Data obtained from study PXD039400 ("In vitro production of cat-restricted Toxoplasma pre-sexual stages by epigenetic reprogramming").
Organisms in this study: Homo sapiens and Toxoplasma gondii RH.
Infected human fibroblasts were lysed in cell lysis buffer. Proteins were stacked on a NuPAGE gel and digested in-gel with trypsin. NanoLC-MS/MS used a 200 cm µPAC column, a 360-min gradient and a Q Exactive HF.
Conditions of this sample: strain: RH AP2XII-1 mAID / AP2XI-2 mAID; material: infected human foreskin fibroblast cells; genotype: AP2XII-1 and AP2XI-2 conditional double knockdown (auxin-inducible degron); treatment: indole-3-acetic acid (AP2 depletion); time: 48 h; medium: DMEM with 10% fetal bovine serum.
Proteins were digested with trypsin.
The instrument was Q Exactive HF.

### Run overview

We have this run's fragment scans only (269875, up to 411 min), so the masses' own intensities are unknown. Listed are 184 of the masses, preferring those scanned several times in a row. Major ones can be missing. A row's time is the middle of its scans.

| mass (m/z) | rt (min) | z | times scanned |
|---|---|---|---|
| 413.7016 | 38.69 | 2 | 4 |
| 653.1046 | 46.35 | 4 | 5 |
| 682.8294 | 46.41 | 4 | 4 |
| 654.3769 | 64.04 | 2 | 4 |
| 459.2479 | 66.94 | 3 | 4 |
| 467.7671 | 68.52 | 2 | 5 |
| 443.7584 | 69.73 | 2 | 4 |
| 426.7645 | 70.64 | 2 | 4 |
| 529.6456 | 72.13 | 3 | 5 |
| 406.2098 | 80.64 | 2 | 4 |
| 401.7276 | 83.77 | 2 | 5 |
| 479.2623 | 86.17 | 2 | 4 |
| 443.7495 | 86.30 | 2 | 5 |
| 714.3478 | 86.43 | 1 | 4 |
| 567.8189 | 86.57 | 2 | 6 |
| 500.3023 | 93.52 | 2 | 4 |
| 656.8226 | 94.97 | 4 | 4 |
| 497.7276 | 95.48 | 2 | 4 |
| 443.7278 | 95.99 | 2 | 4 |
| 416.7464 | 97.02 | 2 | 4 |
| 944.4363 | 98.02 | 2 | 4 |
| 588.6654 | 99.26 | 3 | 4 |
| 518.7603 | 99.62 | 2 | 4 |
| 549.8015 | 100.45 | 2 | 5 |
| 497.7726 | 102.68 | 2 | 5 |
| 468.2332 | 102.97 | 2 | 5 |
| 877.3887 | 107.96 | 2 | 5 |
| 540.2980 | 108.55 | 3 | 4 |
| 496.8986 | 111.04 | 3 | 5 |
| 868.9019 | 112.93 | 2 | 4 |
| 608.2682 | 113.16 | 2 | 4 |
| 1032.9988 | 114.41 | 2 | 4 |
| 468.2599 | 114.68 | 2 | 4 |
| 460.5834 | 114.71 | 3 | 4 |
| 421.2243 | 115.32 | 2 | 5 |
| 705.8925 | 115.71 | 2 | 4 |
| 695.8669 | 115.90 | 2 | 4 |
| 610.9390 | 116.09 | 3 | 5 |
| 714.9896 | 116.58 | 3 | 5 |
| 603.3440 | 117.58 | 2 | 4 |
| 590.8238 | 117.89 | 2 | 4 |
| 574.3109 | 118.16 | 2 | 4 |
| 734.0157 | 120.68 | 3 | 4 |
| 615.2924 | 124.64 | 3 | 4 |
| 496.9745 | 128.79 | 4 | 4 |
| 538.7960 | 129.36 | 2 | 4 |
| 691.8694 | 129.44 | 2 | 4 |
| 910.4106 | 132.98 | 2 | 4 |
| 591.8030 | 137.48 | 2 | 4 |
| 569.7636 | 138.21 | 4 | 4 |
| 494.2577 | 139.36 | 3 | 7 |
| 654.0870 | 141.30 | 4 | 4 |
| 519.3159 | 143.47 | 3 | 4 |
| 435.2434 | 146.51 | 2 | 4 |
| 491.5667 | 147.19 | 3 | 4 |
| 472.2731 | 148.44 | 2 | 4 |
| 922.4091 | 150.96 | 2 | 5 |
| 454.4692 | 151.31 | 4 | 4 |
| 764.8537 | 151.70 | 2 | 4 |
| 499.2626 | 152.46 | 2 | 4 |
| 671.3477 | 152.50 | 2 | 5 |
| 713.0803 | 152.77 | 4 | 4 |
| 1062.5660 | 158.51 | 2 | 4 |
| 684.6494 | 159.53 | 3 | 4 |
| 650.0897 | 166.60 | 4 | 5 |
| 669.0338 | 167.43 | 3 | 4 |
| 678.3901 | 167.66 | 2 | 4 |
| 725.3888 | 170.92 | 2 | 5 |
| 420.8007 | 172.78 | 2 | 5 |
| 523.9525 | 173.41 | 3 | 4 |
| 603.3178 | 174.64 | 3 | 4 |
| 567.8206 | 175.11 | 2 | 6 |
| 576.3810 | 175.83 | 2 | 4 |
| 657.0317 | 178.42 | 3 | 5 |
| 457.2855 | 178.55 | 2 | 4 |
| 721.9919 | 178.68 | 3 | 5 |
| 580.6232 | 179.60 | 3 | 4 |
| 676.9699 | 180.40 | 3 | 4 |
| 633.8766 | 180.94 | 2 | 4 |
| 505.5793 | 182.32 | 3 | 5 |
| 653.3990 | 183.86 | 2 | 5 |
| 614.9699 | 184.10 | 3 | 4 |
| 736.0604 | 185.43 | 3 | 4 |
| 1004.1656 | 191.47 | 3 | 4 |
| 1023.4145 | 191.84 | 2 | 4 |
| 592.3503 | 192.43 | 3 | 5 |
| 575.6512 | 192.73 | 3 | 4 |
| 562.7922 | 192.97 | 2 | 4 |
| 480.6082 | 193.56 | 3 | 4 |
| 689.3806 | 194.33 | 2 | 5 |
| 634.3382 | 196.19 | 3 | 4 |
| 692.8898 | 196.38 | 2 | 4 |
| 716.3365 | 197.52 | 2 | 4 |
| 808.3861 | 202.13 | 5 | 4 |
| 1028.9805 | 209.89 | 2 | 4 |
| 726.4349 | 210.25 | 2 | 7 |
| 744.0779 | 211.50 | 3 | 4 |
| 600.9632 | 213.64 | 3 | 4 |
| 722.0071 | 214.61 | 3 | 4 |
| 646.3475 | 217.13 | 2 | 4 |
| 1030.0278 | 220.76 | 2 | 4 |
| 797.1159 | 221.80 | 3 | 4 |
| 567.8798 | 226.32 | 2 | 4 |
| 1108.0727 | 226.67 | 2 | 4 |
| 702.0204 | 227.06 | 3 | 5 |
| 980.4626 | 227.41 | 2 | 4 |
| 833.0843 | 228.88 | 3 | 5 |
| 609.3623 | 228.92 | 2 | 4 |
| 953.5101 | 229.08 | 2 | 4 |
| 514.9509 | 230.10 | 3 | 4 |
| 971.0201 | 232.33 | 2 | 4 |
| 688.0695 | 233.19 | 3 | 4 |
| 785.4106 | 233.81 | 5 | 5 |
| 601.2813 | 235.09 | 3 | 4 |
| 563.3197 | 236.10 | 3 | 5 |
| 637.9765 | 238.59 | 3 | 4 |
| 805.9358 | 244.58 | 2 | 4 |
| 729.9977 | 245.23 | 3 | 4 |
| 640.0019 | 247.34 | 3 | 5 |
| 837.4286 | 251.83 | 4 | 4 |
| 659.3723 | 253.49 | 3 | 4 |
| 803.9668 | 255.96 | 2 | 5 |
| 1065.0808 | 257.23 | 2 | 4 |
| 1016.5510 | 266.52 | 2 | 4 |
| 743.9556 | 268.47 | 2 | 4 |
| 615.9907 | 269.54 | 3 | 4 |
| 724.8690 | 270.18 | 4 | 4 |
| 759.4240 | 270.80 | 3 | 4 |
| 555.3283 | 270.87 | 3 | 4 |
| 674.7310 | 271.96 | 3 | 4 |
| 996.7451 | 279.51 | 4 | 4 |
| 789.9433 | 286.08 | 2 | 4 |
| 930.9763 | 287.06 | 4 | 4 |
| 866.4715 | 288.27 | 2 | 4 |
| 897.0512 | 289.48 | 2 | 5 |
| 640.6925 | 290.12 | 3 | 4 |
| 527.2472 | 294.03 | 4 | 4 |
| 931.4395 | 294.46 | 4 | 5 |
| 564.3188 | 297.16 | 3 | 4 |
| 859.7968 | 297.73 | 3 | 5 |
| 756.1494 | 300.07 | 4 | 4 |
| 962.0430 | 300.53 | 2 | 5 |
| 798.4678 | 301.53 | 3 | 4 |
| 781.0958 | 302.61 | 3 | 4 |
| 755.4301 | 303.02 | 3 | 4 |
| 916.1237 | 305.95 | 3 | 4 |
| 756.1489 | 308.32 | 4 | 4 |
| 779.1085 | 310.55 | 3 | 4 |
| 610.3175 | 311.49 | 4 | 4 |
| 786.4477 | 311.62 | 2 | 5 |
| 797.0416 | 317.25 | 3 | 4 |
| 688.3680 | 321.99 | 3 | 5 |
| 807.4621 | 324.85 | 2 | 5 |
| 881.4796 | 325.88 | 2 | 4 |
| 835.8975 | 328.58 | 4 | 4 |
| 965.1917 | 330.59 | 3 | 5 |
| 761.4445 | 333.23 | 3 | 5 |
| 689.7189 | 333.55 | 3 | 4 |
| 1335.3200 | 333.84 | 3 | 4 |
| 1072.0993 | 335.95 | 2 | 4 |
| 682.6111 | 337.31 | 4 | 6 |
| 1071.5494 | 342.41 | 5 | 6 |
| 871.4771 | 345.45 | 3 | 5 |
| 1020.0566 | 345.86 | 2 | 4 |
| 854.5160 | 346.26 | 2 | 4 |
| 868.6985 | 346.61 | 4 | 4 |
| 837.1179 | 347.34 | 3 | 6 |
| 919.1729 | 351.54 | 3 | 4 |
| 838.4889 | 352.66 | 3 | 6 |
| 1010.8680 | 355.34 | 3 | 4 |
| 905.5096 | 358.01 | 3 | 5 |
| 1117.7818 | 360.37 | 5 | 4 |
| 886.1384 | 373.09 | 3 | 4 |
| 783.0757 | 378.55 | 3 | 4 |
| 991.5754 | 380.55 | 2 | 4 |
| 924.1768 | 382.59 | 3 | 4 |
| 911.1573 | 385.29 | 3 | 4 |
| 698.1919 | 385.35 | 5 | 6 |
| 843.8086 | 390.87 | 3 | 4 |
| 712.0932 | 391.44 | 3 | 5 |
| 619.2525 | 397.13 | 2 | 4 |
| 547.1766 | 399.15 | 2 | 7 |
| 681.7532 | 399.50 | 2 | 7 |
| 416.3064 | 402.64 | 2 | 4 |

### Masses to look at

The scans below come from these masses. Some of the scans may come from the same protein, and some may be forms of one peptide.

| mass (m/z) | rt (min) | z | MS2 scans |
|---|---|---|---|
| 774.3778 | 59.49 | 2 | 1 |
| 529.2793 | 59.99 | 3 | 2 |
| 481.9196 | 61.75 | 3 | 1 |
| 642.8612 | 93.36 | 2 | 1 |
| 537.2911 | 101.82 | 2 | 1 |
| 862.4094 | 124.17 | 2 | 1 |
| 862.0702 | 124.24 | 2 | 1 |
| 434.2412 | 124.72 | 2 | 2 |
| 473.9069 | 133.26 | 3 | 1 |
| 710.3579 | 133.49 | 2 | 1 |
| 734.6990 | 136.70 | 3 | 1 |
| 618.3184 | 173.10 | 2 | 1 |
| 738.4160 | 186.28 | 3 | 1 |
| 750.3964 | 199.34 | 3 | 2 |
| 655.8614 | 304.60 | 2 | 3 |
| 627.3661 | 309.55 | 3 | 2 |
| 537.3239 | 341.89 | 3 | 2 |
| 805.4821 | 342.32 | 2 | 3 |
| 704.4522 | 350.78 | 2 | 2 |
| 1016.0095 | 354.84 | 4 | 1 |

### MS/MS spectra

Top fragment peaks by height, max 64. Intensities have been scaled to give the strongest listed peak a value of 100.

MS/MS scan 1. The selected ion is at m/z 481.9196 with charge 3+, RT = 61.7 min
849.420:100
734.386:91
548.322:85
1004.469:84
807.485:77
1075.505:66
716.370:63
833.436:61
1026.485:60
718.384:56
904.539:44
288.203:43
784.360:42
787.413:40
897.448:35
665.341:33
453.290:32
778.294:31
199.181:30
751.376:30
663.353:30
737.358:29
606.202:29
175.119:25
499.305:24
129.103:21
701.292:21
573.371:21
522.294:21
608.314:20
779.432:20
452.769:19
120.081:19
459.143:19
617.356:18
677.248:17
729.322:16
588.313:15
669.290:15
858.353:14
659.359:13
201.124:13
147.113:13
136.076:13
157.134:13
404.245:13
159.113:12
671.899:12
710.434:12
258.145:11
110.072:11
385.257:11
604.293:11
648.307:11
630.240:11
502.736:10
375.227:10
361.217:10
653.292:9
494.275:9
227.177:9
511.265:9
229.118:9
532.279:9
Identified fragments: y1 +K at 147.113, y3 +VE at 375.227, y4 +F at 522.294, y5 +H at 659.359, y6 +G at 716.370, y7 +A at 787.413, y9 +GC[+57.0215] at 1004.469, y9^2+ at 502.736, y10 +A at 1075.505, b2 +LL at 227.177, y1-H2O at 129.103, y2-H2O at 258.145, a2 at 199.181, imm(H) at 110.072, imm(F) at 120.081
Possible sequences: {"LLAAAGC[+57.0215]AGHFVEK": "99%"}

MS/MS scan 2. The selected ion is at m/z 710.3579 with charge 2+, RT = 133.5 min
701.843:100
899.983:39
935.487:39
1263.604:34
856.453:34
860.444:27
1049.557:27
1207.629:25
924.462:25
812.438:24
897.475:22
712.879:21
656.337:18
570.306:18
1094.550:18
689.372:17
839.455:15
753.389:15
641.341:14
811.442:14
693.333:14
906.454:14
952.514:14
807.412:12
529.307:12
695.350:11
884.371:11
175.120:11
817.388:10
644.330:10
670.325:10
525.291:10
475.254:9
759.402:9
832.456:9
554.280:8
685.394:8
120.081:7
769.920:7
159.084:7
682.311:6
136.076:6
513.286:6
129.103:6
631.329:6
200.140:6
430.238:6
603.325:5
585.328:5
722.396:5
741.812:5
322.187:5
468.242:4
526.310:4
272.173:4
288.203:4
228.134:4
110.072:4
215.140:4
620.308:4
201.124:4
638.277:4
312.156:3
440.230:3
Identified fragments: y1 +R at 175.120, y7 at 817.388, y11 at 1263.604, b5 at 603.325, b8 +FSS at 924.462, b8-H2O at 906.454, p-NH3^2+ at 701.843, imm(F) at 120.081
Possible sequences: {"RGELFFSSFSSR": "90%"}

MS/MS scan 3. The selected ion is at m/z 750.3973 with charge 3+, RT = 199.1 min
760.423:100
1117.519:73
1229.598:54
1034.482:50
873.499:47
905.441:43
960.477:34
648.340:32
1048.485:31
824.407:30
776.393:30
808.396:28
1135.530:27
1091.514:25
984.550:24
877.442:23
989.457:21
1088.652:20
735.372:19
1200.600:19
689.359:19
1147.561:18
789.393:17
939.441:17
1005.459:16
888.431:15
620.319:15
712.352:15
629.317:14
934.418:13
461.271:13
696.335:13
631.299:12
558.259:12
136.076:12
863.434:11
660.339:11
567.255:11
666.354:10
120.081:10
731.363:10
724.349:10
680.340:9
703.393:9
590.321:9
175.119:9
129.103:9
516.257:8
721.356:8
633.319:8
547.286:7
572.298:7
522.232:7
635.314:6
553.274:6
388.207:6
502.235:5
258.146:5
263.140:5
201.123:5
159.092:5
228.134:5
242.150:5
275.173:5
Identified fragments: y2 +QK at 275.173, y4 +SV at 461.271, y5 +E at 590.321, y6 +L at 703.393, y7 +G at 760.423, y8 +L at 873.499, b6 at 648.340, b7 +Q at 776.393, b8 +E at 905.441, b9 +E at 1034.482, b10 +T at 1135.530, y1-H2O at 129.103, y2-NH3 at 258.146, y5-H2O at 572.298, y9-NH3 at 984.550, b6-NH3 at 631.299, b10-H2O at 1117.519, a8 at 877.442, int(VQ) at 228.134, int(LQ) at 242.150, imm(F) at 120.081
Possible sequences: {"KGDSFLQEETLQLGLESVQK": "99%"}

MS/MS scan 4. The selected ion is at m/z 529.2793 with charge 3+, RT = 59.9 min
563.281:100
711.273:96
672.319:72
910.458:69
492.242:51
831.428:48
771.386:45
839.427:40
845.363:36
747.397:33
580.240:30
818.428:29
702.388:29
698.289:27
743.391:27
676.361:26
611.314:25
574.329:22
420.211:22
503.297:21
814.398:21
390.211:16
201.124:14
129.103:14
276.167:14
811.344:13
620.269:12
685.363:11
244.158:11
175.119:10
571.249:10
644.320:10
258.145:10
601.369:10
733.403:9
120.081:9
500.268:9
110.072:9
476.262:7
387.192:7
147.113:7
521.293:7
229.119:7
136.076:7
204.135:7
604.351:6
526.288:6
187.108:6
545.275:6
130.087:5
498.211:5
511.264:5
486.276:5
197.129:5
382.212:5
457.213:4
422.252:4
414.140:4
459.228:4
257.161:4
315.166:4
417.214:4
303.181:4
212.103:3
Identified fragments: y1 +R at 175.119, y2 +T at 276.167, y4 +SE at 492.242, y5 +A at 563.281, y6 +L at 676.361, y7 +A at 747.397, b6 at 611.314, b8 +VE at 839.427, b8^2+ at 420.211, b9 +A at 910.458, y3-H2O at 387.192, y5-H2O at 545.275, y13-NH3^2+ at 672.319
Possible sequences: {"KPGQAEVEALASETR": "99%"}

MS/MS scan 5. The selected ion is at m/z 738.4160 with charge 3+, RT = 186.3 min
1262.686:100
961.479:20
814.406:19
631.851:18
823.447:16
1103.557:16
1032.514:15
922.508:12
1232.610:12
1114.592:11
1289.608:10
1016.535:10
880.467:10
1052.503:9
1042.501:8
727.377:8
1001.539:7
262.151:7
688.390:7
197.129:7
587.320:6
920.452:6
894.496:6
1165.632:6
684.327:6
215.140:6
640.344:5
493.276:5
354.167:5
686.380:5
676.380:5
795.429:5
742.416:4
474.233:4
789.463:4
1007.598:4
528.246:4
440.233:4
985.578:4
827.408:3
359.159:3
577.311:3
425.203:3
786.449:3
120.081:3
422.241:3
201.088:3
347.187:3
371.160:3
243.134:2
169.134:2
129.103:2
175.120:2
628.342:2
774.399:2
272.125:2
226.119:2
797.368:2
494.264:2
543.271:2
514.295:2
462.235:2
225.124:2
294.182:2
Identified fragments: y1 +R at 175.120, y2 +S at 262.151, y4 +PD at 474.233, y5 +L at 587.320, y6 +V at 686.380, y7 +H at 823.447, y8 +V at 922.508, y11 +GSV at 1165.632, y12 +P at 1262.686, y12^2+ at 631.851, y13^2+ +L at 688.390, y15^2+ +PV at 786.449, b6 at 543.271, int(AEA) at 272.125, int(ASAE) at 359.159, int(PGSVVH) at 577.311
Possible sequences: {"LASAEAVPVLPGSVVHVLPDSR": "99%"}

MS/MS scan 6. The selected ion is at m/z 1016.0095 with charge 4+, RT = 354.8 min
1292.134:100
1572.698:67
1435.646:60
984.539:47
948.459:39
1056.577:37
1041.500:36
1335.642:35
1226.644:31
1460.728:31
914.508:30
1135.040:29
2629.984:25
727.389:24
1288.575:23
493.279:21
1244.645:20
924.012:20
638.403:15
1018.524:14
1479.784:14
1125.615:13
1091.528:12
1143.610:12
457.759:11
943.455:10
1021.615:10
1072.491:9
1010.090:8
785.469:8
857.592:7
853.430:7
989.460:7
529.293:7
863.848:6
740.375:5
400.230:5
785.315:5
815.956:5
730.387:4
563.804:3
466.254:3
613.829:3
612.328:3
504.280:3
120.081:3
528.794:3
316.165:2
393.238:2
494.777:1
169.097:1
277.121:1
Identified fragments: y3 +PQR at 400.230, y6 +AQQ at 727.389, y8 +TD at 943.455, y9 +E at 1072.491, y11 +SE at 1288.575, y12 +F at 1435.646, y13 +H at 1572.698, y16^2+ +PLL at 948.459, y18^2+ +GE at 1041.500, y23^2+ at 1292.134, y24^2+ +S at 1335.642, b6 at 638.403, b7 +F at 785.469, b7^2+ at 393.238, b8 +E at 914.508, b8^2+ at 457.759, b9^2+ +A at 493.279, b10 +A at 1056.577, b10^2+ at 528.794, b11 +S at 1143.610, b12 +T at 1244.645, b11-H2O at 1125.615, b11-NH3^2+ at 563.804, b12-H2O at 1226.644, b12-H2O^2+ at 613.829, b14-H2O at 1460.728, int(PA) at 169.097, int(PAF) at 316.165, imm(F) at 120.081
Possible sequences: {"RPASLLFEAASTFSPAFSVGEPLLHFSEETDAQQPQR": "99%"}

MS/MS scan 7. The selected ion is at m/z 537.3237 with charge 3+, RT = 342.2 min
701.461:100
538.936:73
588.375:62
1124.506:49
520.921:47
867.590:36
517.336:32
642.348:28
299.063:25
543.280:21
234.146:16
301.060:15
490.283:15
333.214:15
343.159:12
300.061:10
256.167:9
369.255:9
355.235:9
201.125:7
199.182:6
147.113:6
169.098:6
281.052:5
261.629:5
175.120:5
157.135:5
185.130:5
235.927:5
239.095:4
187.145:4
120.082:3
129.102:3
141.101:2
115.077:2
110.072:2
Identified fragments: y1 +K at 147.113, y2 +S at 234.146, y3 +V at 333.214, y5 +AL at 517.336, y6 +A at 588.375, y7 +L at 701.461, b2 +VT at 201.125, b5 +LND at 543.280, b6 +V at 642.348, y1-H2O at 129.102, int(PA-CO) at 141.101, int(LA-CO) at 157.135, int(PA) at 169.098, int(LA) at 185.130, int(LAA) at 256.167, int(AVLA) at 355.235
Possible sequences: {"VTLNDVPAVLAALVSK": "99%"}

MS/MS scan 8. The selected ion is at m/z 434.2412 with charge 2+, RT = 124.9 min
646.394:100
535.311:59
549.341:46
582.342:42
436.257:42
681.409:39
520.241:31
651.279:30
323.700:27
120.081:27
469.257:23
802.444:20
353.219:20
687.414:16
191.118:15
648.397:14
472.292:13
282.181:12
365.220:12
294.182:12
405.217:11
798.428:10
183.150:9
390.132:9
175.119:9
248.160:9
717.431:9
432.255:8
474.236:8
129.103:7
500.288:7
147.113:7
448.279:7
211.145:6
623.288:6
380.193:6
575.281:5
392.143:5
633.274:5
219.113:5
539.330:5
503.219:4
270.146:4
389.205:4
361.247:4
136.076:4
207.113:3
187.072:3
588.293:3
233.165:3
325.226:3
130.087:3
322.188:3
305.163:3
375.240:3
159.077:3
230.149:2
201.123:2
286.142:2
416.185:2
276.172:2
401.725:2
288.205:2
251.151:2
Identified fragments: y1 +R at 175.119, y2 +F at 322.188, y3 +F at 469.257, y4 +L at 582.342, y5 +V at 681.409, b2 +GE at 187.072, b3 +V at 286.142, y2-NH3 at 305.163, a2 at 159.077, imm(F) at 120.081
Possible sequences: {"GEVLFFR": "99%"}
Likely co-fragmented peptide: FAPLAAFK, charge 2, m/z 432.75; its peaks: y1 at 147.113, b2 at 219.113, y2 at 294.182, y3 at 365.220, y4 at 436.257, b5 at 500.288, y5 at 549.341, y6 at 646.394, y7 at 717.431

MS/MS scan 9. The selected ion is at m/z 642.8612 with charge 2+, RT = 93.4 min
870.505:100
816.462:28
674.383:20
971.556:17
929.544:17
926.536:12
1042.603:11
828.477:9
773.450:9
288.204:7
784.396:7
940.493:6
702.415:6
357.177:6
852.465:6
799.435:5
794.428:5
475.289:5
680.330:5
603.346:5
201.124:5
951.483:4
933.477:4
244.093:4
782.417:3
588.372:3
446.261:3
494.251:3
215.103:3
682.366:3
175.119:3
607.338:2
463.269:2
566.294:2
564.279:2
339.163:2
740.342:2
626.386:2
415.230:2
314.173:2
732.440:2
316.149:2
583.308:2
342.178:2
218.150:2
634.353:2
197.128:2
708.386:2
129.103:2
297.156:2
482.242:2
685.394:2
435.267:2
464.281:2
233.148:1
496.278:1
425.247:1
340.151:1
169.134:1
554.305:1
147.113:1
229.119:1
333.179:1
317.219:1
Identified fragments: y1 +R at 175.119, y2 +L at 288.204, y5 +SVE at 603.346, y6 +A at 674.383, y7 +V at 773.450, y8 +P at 870.505, y9 +T at 971.556, b2 +VD at 215.103, b3 +V at 314.173, p-NH3^2+ at 634.353, int(PV-CO) at 169.134, int(PV) at 197.128, int(VT) at 201.124, int(VE) at 229.119, int(DVT) at 316.149, int(PVASVE) at 583.308
Possible sequences: {"VDVTPVASVELR": "99%"}
Likely co-fragmented peptide: QDLINNLGTVAK, charge 2, m/z 643.36; its peaks: y1 at 147.113, y2 at 218.150, b2 at 244.093, y3 at 317.219, b3 at 357.177, y5 at 475.289, y6 at 588.372, y7 at 702.415, y8 at 816.462, y9 at 929.544

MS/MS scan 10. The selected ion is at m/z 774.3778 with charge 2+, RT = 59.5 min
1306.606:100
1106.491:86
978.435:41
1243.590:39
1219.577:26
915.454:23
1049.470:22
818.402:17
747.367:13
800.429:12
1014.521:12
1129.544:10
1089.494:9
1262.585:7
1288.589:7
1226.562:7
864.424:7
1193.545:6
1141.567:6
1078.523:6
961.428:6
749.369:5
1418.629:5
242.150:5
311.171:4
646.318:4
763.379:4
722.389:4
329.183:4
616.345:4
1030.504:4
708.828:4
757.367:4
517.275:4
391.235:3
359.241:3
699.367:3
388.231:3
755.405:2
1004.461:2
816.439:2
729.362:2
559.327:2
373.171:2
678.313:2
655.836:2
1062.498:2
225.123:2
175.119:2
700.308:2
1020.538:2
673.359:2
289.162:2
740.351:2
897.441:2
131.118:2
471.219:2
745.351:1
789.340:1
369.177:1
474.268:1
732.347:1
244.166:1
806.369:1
Identified fragments: y1 +R at 175.119, y3 +GG at 289.162, y4 +V at 388.231, y5 +E at 517.275, y6 +E at 646.318, y7 +T at 747.367, y8 +A at 818.402, y9 +C[+57.0215] at 978.435, y10 +A at 1049.470, y11 +G at 1106.491, y12 +L at 1219.577, y13 +S at 1306.606, b2 +LQ at 242.150, b3 +S at 329.183, y13-H2O at 1288.589, y14-H2O^2+ at 708.828, b2-NH3 at 225.123, b3-H2O at 311.171
Possible sequences: {"LQSLGAC[+57.0215]ATEEVGGR": "99%"}

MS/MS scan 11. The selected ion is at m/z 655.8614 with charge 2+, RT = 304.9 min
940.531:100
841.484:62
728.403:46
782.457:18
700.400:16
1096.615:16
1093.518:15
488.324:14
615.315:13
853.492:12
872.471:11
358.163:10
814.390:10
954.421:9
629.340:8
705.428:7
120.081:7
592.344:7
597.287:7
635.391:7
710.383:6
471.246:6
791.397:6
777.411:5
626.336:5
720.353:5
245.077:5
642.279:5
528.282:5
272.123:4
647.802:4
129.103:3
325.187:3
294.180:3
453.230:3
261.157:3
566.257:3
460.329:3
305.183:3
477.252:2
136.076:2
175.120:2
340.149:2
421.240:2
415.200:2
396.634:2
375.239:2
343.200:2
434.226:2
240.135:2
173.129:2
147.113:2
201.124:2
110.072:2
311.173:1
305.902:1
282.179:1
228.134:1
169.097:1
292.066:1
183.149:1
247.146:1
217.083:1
Identified fragments: y1 +R at 175.120, y4 +SLL at 488.324, y5 +F at 635.391, y6 +F at 782.457, y7 +A at 853.492, y8 +S at 940.531, y10 +GV at 1096.615, b3 +VDG at 272.123, imm(F) at 120.081
Possible sequences: {"VDGVSAFFSLLR": "99%"}

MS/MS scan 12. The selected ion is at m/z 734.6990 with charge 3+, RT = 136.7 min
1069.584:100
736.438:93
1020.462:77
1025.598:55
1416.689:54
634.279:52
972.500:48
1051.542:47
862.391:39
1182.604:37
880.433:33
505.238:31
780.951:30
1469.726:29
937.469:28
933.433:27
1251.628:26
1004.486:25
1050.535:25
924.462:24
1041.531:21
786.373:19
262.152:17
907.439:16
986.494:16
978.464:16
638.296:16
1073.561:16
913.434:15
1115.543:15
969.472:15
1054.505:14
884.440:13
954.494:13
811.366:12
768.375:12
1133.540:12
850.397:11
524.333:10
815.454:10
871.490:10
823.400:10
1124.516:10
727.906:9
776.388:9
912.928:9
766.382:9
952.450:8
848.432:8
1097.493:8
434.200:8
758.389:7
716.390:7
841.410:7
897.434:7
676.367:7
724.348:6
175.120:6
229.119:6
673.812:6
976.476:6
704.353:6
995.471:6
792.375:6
Identified fragments: y1 +R at 175.120, y2 +S at 262.152, y4 +GD at 434.200, y5 +A at 505.238, y6 +E at 634.279, y8 +EV at 862.391, y9 +A at 933.433, y10 +S at 1020.462, y11 +I at 1133.540, y14 +PSV at 1416.689, b2 +LD at 229.119, b7 at 786.373, b11 at 1182.604, b14 +SAE at 1469.726, y11-H2O at 1115.543, y19-H2O^2+ at 978.464, b7-H2O at 768.375, b9-H2O at 952.450, b12-H2O at 1251.628, a7 at 758.389
Possible sequences: {"LDVFSSHPSVISAEVEAGDSR": "99%"}

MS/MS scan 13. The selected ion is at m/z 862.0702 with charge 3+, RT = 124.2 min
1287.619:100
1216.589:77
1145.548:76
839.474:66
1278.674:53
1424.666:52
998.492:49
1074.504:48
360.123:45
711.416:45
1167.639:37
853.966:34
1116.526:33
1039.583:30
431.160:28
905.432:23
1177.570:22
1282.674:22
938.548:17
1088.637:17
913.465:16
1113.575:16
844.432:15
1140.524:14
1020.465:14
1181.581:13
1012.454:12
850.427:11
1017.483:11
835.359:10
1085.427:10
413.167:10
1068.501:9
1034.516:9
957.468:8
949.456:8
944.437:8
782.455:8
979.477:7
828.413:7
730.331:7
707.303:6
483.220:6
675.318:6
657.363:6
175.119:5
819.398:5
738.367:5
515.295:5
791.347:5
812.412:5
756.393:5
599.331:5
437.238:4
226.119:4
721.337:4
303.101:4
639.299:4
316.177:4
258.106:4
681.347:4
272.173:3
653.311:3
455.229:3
Identified fragments: y1 +R at 175.119, y6 at 756.393, y8 +C[+57.0215]T at 1017.483, y9 +G at 1074.504, y10 +A at 1145.548, y11 +A at 1216.589, y12 +A at 1287.619, y13 +H at 1424.666, y19^2+ at 1020.465, y20-NH3^2+ at 1068.501, b4-NH3 at 413.167, b11-H2O at 1140.524, b12-H2O^2+ at 639.299
Possible sequences: {"QTAELQDESGVHAAAGC[+57.0215]TYTLFGR as its M+2 isotope": "85%", "something else": "15%"}

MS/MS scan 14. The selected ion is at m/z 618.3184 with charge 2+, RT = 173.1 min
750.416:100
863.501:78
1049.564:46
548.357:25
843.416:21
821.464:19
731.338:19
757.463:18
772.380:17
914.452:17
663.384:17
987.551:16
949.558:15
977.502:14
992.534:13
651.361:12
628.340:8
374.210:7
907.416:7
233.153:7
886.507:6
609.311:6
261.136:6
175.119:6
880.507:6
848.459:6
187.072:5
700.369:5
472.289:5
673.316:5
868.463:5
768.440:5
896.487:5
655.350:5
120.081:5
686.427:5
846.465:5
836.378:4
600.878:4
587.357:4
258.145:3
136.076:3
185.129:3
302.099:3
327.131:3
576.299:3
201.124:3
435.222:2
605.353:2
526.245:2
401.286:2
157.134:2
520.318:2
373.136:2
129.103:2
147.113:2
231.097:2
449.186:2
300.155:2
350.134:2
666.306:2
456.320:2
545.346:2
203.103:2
Identified fragments: y1 +R at 175.119, y3 +LL at 401.286, y4 +F at 548.357, y5 +D at 663.384, y6 +S at 750.416, y7 +L at 863.501, y8 +E at 992.534, y9 +G at 1049.564, b2 +AD at 187.072, b4 +GE at 373.136, p-H2O^2+ at 609.311, int(LS) at 201.124, int(GEL) at 300.155, int(DGE) at 302.099, int(SDF) at 350.134, imm(F) at 120.081
Possible sequences: {"ADGELSDFLLR": "99%"}

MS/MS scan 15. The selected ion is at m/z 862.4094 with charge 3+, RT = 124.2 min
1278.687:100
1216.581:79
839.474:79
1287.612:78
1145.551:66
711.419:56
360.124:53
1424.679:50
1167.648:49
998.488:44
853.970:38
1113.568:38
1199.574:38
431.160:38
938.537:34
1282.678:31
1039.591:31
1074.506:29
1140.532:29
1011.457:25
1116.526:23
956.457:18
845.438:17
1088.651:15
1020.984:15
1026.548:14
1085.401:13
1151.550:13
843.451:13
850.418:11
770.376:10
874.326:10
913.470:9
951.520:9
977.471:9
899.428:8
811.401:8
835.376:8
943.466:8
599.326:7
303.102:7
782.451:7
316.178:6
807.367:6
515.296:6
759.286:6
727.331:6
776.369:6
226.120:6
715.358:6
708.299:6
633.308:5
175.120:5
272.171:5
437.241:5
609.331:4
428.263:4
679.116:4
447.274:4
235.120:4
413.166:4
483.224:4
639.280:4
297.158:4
Identified fragments: y1 +R at 175.120, y9 at 1074.506, y10 +A at 1145.551, y11 +A at 1216.581, y12 +A at 1287.612, y13 +H at 1424.679, y19-H2O^2+ at 1011.457, b4-NH3 at 413.166
Possible sequences: {"QTAELQDESGVHAAAGC[+57.0215]TYTLFGR as its M+3 isotope": "65%", "something else": "35%"}

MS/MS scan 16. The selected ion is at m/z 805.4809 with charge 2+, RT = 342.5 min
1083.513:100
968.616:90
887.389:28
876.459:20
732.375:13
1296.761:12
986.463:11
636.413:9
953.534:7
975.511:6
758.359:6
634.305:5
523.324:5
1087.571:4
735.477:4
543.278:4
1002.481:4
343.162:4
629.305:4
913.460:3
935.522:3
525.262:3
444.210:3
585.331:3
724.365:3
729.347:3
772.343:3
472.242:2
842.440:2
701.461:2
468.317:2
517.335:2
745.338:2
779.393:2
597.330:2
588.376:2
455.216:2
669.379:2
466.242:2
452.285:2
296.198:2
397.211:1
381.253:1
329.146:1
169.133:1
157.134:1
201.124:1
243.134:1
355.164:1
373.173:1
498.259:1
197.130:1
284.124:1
Same neutral mass as scan 7, at another charge and at about the same time. Shared peaks include scan 7's b2, b5, y5, y6 and y7.
Identified fragments: y5 at 517.335, y6 +A at 588.376, y7 +L at 701.461, y10 +PAV at 968.616, y13 +NDV at 1296.761, b2 +VT at 201.124, b5 +LND at 543.278, b3-H2O at 296.198, b5-H2O at 525.262, int(NDV) at 329.146, int(LND) at 343.162, int(PAVL) at 381.253, int(TLND) at 444.210, int(PAVLA) at 452.285, int(PAVLAA) at 523.324
Possible sequences: {"VTLNDVPAVLAALVSK": "90%"}

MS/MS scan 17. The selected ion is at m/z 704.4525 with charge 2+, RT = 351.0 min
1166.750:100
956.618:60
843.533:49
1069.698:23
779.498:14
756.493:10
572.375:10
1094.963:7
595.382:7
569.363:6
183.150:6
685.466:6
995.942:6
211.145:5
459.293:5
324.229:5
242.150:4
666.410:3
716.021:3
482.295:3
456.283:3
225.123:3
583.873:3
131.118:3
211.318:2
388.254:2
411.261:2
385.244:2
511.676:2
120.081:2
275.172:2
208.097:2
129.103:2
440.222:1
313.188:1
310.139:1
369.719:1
Identified fragments: y3 +GAK at 275.172, y4 +L at 388.254, y5 +A at 459.293, y6 +L at 572.375, y7 +L at 685.466, y8 +A at 756.493, y9 +S at 843.533, y10 +L at 956.618, y11 +L at 1069.698, y12 +P at 1166.750, y12^2+ at 583.873, b2 +LQ at 242.150, y1-H2O at 129.103, b2-NH3 at 225.123, int(PL-CO) at 183.150, int(PL) at 211.145, int(ALGA) at 313.188, int(PLL) at 324.229, int(LLSA) at 385.244, int(PLLS) at 411.261, int(PLLSA) at 482.295, int(PLLSAL) at 595.382
Possible sequences: {"LQPLLSALLALGAK": "99%"}

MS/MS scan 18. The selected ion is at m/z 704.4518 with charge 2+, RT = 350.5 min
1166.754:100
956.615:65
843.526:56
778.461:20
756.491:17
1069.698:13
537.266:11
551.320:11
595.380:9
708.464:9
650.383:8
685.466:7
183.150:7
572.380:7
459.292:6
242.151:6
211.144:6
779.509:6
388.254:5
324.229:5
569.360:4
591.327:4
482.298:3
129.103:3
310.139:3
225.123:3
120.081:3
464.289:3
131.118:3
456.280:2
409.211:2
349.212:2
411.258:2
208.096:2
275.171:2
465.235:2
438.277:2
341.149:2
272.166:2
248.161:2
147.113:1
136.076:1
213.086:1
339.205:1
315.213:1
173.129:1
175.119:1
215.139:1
The same precursor as scan 17. The peaks in common include that scan's y5, y6, y7, y8, y9, y10, y11 and y12.
Identified fragments: y1 +K at 147.113, y3 +GA at 275.171, y4 +L at 388.254, y5 +A at 459.292, y6 +L at 572.380, y7 +L at 685.466, y8 +A at 756.491, y9 +S at 843.526, y10 +L at 956.615, y11 +L at 1069.698, y12 +P at 1166.754, b2 +LQ at 242.151, b3 +P at 339.205, y1-H2O at 129.103, b2-NH3 at 225.123, int(PL-CO) at 183.150, int(PL) at 211.144, int(PLL) at 324.229, int(PLLS) at 411.258, int(PLLSA) at 482.298, int(PLLSAL) at 595.380
Possible sequences: {"LQPLLSALLALGAK": "99%"}

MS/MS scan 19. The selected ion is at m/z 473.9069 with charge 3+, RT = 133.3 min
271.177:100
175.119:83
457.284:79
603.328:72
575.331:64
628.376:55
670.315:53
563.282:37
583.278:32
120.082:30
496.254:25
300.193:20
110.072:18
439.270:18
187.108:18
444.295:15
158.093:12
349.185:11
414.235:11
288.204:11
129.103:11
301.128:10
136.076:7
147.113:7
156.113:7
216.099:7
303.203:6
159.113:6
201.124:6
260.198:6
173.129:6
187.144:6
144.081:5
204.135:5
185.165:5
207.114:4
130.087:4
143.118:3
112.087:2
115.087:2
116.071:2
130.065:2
Identified fragments: y1 +R at 175.119, y3 +SS at 349.185, y4 +F at 496.254, y5 +S at 583.278, y6 +S at 670.315, b5 at 603.328, y1-NH3 at 158.093, a5 at 575.331, imm(R-NH3) at 112.087, imm(F) at 120.082
Possible sequences: {"RGELFFSSFSSR": "99%"}

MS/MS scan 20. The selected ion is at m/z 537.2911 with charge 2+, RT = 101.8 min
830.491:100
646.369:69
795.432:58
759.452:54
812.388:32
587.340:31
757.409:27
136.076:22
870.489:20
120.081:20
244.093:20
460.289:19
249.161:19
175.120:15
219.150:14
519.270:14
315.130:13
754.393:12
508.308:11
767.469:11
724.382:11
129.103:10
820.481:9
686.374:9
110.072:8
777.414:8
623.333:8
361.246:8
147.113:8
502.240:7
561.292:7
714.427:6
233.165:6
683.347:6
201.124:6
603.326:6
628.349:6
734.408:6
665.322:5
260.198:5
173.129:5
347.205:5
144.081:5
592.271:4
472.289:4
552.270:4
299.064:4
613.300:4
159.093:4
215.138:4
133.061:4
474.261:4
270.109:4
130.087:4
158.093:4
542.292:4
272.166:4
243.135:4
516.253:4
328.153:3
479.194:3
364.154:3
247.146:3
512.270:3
Identified fragments: y1 +R at 175.120, y3 +TA at 347.205, y4 +L at 460.289, y5 +W at 646.369, y6 +L at 759.452, y7 +A at 830.491, b2 +DQ at 244.093, b3 +A at 315.130, y1-NH3 at 158.093, imm(W) at 159.093
Possible sequences: {"DQALWLTAR": "99%"}

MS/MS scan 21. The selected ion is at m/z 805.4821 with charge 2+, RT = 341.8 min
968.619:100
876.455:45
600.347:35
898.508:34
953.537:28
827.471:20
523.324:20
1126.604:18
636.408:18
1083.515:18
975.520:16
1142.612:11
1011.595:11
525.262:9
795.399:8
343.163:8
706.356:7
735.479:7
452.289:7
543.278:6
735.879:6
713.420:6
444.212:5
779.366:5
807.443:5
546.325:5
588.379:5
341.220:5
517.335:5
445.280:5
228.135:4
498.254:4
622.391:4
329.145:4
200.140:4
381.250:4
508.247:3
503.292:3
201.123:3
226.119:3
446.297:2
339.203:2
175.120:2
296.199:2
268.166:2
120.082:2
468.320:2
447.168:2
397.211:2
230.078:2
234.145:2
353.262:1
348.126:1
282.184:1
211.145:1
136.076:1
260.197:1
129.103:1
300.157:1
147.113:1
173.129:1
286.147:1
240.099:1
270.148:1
The same neutral mass as scan 7, at another charge and at about the same time. Recurring here: scan 7's b2, b5, y1, y2 and y5.
Identified fragments: y1 +K at 147.113, y2 +S at 234.145, y4 +LV at 446.297, y5 +A at 517.335, y10 at 968.619, b2 +VT at 201.123, b5 +LND at 543.278, y1-H2O at 129.103, b3-H2O at 296.199, b5-H2O at 525.262, a2 at 173.129, int(VPA) at 268.166, int(NDV) at 329.145, int(LND) at 343.163, int(PAVL) at 381.250, int(TLND) at 444.212, int(PAVLA) at 452.289, int(PAVLAA) at 523.324
Possible sequences: {"VTLNDVPAVLAALVSK": "99%"}

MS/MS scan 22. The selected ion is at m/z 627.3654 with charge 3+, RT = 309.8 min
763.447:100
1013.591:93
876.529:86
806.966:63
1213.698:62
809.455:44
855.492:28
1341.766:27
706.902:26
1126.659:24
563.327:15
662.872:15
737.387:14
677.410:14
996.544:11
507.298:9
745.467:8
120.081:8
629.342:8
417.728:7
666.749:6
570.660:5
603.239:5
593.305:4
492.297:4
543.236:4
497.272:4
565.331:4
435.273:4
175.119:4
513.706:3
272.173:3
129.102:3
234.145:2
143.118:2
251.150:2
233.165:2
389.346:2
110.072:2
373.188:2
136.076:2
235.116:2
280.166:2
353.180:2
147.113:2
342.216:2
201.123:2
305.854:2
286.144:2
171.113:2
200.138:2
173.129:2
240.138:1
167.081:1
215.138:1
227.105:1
Identified fragments: y1 +R at 175.119, y3 +LF at 435.273, y4 +G at 492.297, y5 +A at 563.327, y7 +SL at 763.447, y8 +L at 876.529, y9 +H at 1013.591, y9^2+ at 507.298, y11 +SL at 1213.698, y12 +Q at 1341.766, y13^2+ +A at 706.902, y15^2+ +SL at 806.966, y16^2+ +P at 855.492, y16^3+ at 570.660, b2 +VA at 171.113, y12-NH3^2+ at 662.872, b8-NH3 at 737.387, a2 at 143.118, int(SL-CO) at 173.129, int(SL) at 201.123, int(LH) at 251.150, int(PSLAQ) at 497.272, imm(H) at 110.072, imm(F) at 120.081
Possible sequences: {"VAPSLAQSLHLSLAGLFR": "99%"}

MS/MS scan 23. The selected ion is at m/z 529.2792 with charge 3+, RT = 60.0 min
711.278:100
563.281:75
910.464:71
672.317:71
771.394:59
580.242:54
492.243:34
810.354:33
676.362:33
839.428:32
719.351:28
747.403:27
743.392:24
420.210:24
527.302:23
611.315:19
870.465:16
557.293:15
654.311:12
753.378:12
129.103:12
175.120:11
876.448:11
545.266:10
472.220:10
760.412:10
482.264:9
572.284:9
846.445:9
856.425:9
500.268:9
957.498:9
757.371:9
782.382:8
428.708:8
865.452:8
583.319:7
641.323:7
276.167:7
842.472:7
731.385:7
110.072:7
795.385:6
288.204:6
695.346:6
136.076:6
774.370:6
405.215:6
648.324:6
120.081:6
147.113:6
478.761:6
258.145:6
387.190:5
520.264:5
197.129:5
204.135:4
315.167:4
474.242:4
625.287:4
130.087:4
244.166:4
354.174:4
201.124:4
Same precursor as scan 4 and at about the same time. Shared peaks include scan 4's b8, b9, y1, y2, y4, y5, y6 and y7.
Identified fragments: y1 +R at 175.120, y2 +T at 276.167, y3 +E at 405.215, y4 +S at 492.243, y5 +A at 563.281, y6 +L at 676.362, y7 +A at 747.403, y8 +E at 876.448, b6 at 611.315, b8 +VE at 839.428, b9 +A at 910.464, y5-H2O at 545.266, y9-H2O at 957.498, y13-NH3^2+ at 672.317, a6 at 583.319
Possible sequences: {"KPGQAEVEALASETR": "99%"}

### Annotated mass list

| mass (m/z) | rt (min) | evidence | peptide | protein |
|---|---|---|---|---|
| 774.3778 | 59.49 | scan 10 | LQSLGAC[+57.0215]ATEEVGGR | NUP210 Ig-like domain-containing protein (A0A7J6KH57) |
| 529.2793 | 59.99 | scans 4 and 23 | KPGQAEVEALASETR | NUP210 Ig-like domain-containing protein (A0A7J6KH57) |
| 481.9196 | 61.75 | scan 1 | LLAAAGC[+57.0215]AGHFVEK | NUP210 Ig-like domain-containing protein (A0A7J6KH57) |
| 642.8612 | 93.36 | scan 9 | VDVTPVASVELR | NUP210 Ig-like domain-containing protein (A0A7J6KH57) |
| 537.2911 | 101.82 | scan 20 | DQALWLTAR | NUP210 Ig-like domain-containing protein (A0A7J6KH57) |
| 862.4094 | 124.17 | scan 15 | QTAELQDESGVHAAAGC[+57.0215]TYTLFGR as its M+3 isotope (uncertain) | NUP210 Ig-like domain-containing protein (A0A7J6KH57), if the peptide is right |
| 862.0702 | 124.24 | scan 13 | QTAELQDESGVHAAAGC[+57.0215]TYTLFGR as its M+2 isotope | NUP210 Ig-like domain-containing protein (A0A7J6KH57) |
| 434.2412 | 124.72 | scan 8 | GEVLFFR | NUP210 Ig-like domain-containing protein (A0A7J6KH57) |
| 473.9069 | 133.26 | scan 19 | RGELFFSSFSSR | NUP210 Ig-like domain-containing protein (A0A7J6KH57) |
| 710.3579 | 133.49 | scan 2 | RGELFFSSFSSR | NUP210 Ig-like domain-containing protein (A0A7J6KH57) |
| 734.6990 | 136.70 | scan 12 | LDVFSSHPSVISAEVEAGDSR | NUP210 Ig-like domain-containing protein (A0A7J6KH57) |
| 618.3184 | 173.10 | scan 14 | ADGELSDFLLR | NUP210 Ig-like domain-containing protein (A0A7J6KH57) |
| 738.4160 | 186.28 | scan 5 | LASAEAVPVLPGSVVHVLPDSR | NUP210 Ig-like domain-containing protein (A0A7J6KH57) |
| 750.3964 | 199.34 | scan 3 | KGDSFLQEETLQLGLESVQK | NUP210 Ig-like domain-containing protein (A0A7J6KH57) |
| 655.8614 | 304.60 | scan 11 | VDGVSAFFSLLR | NUP210 Ig-like domain-containing protein (A0A7J6KH57) |
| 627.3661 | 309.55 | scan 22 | VAPSLAQSLHLSLAGLFR | NUP210 Ig-like domain-containing protein (A0A7J6KH57) |
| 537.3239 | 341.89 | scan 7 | VTLNDVPAVLAALVSK | NUP210 Ig-like domain-containing protein (A0A7J6KH57) |
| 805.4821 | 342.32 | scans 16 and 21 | VTLNDVPAVLAALVSK | NUP210 Ig-like domain-containing protein (A0A7J6KH57) |
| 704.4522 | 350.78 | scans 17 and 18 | LQPLLSALLALGAK | NUP210 Ig-like domain-containing protein (A0A7J6KH57) |
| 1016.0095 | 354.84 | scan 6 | RPASLLFEAASTFSPAFSVGEPLLHFSEETDAQQPQR | NUP210 Ig-like domain-containing protein (A0A7J6KH57) |

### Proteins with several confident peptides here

- Scans 1, 2, 3, 4, 5, 6, 7, 8, 9, 10, 11, 12, 13, 14, 16, 17, 18, 19, 20, 21, 22 and 23: 17 peptides of NUP210 Ig-like domain-containing protein (TGRH88_002520, A0A7J6KH57, Toxoplasma gondii). These scans cover residues 1949-1963, 2217-2236, 2583-2603, 2637-2657, 2711-2732, 2750-2763, 2810-2827, 2831-2867, 2900-2915, 2924-2946, 2989-3012, 3150-3163, 3193-3219 and 3242-3248 of its 3869 residues. Scan 15 may belong here too.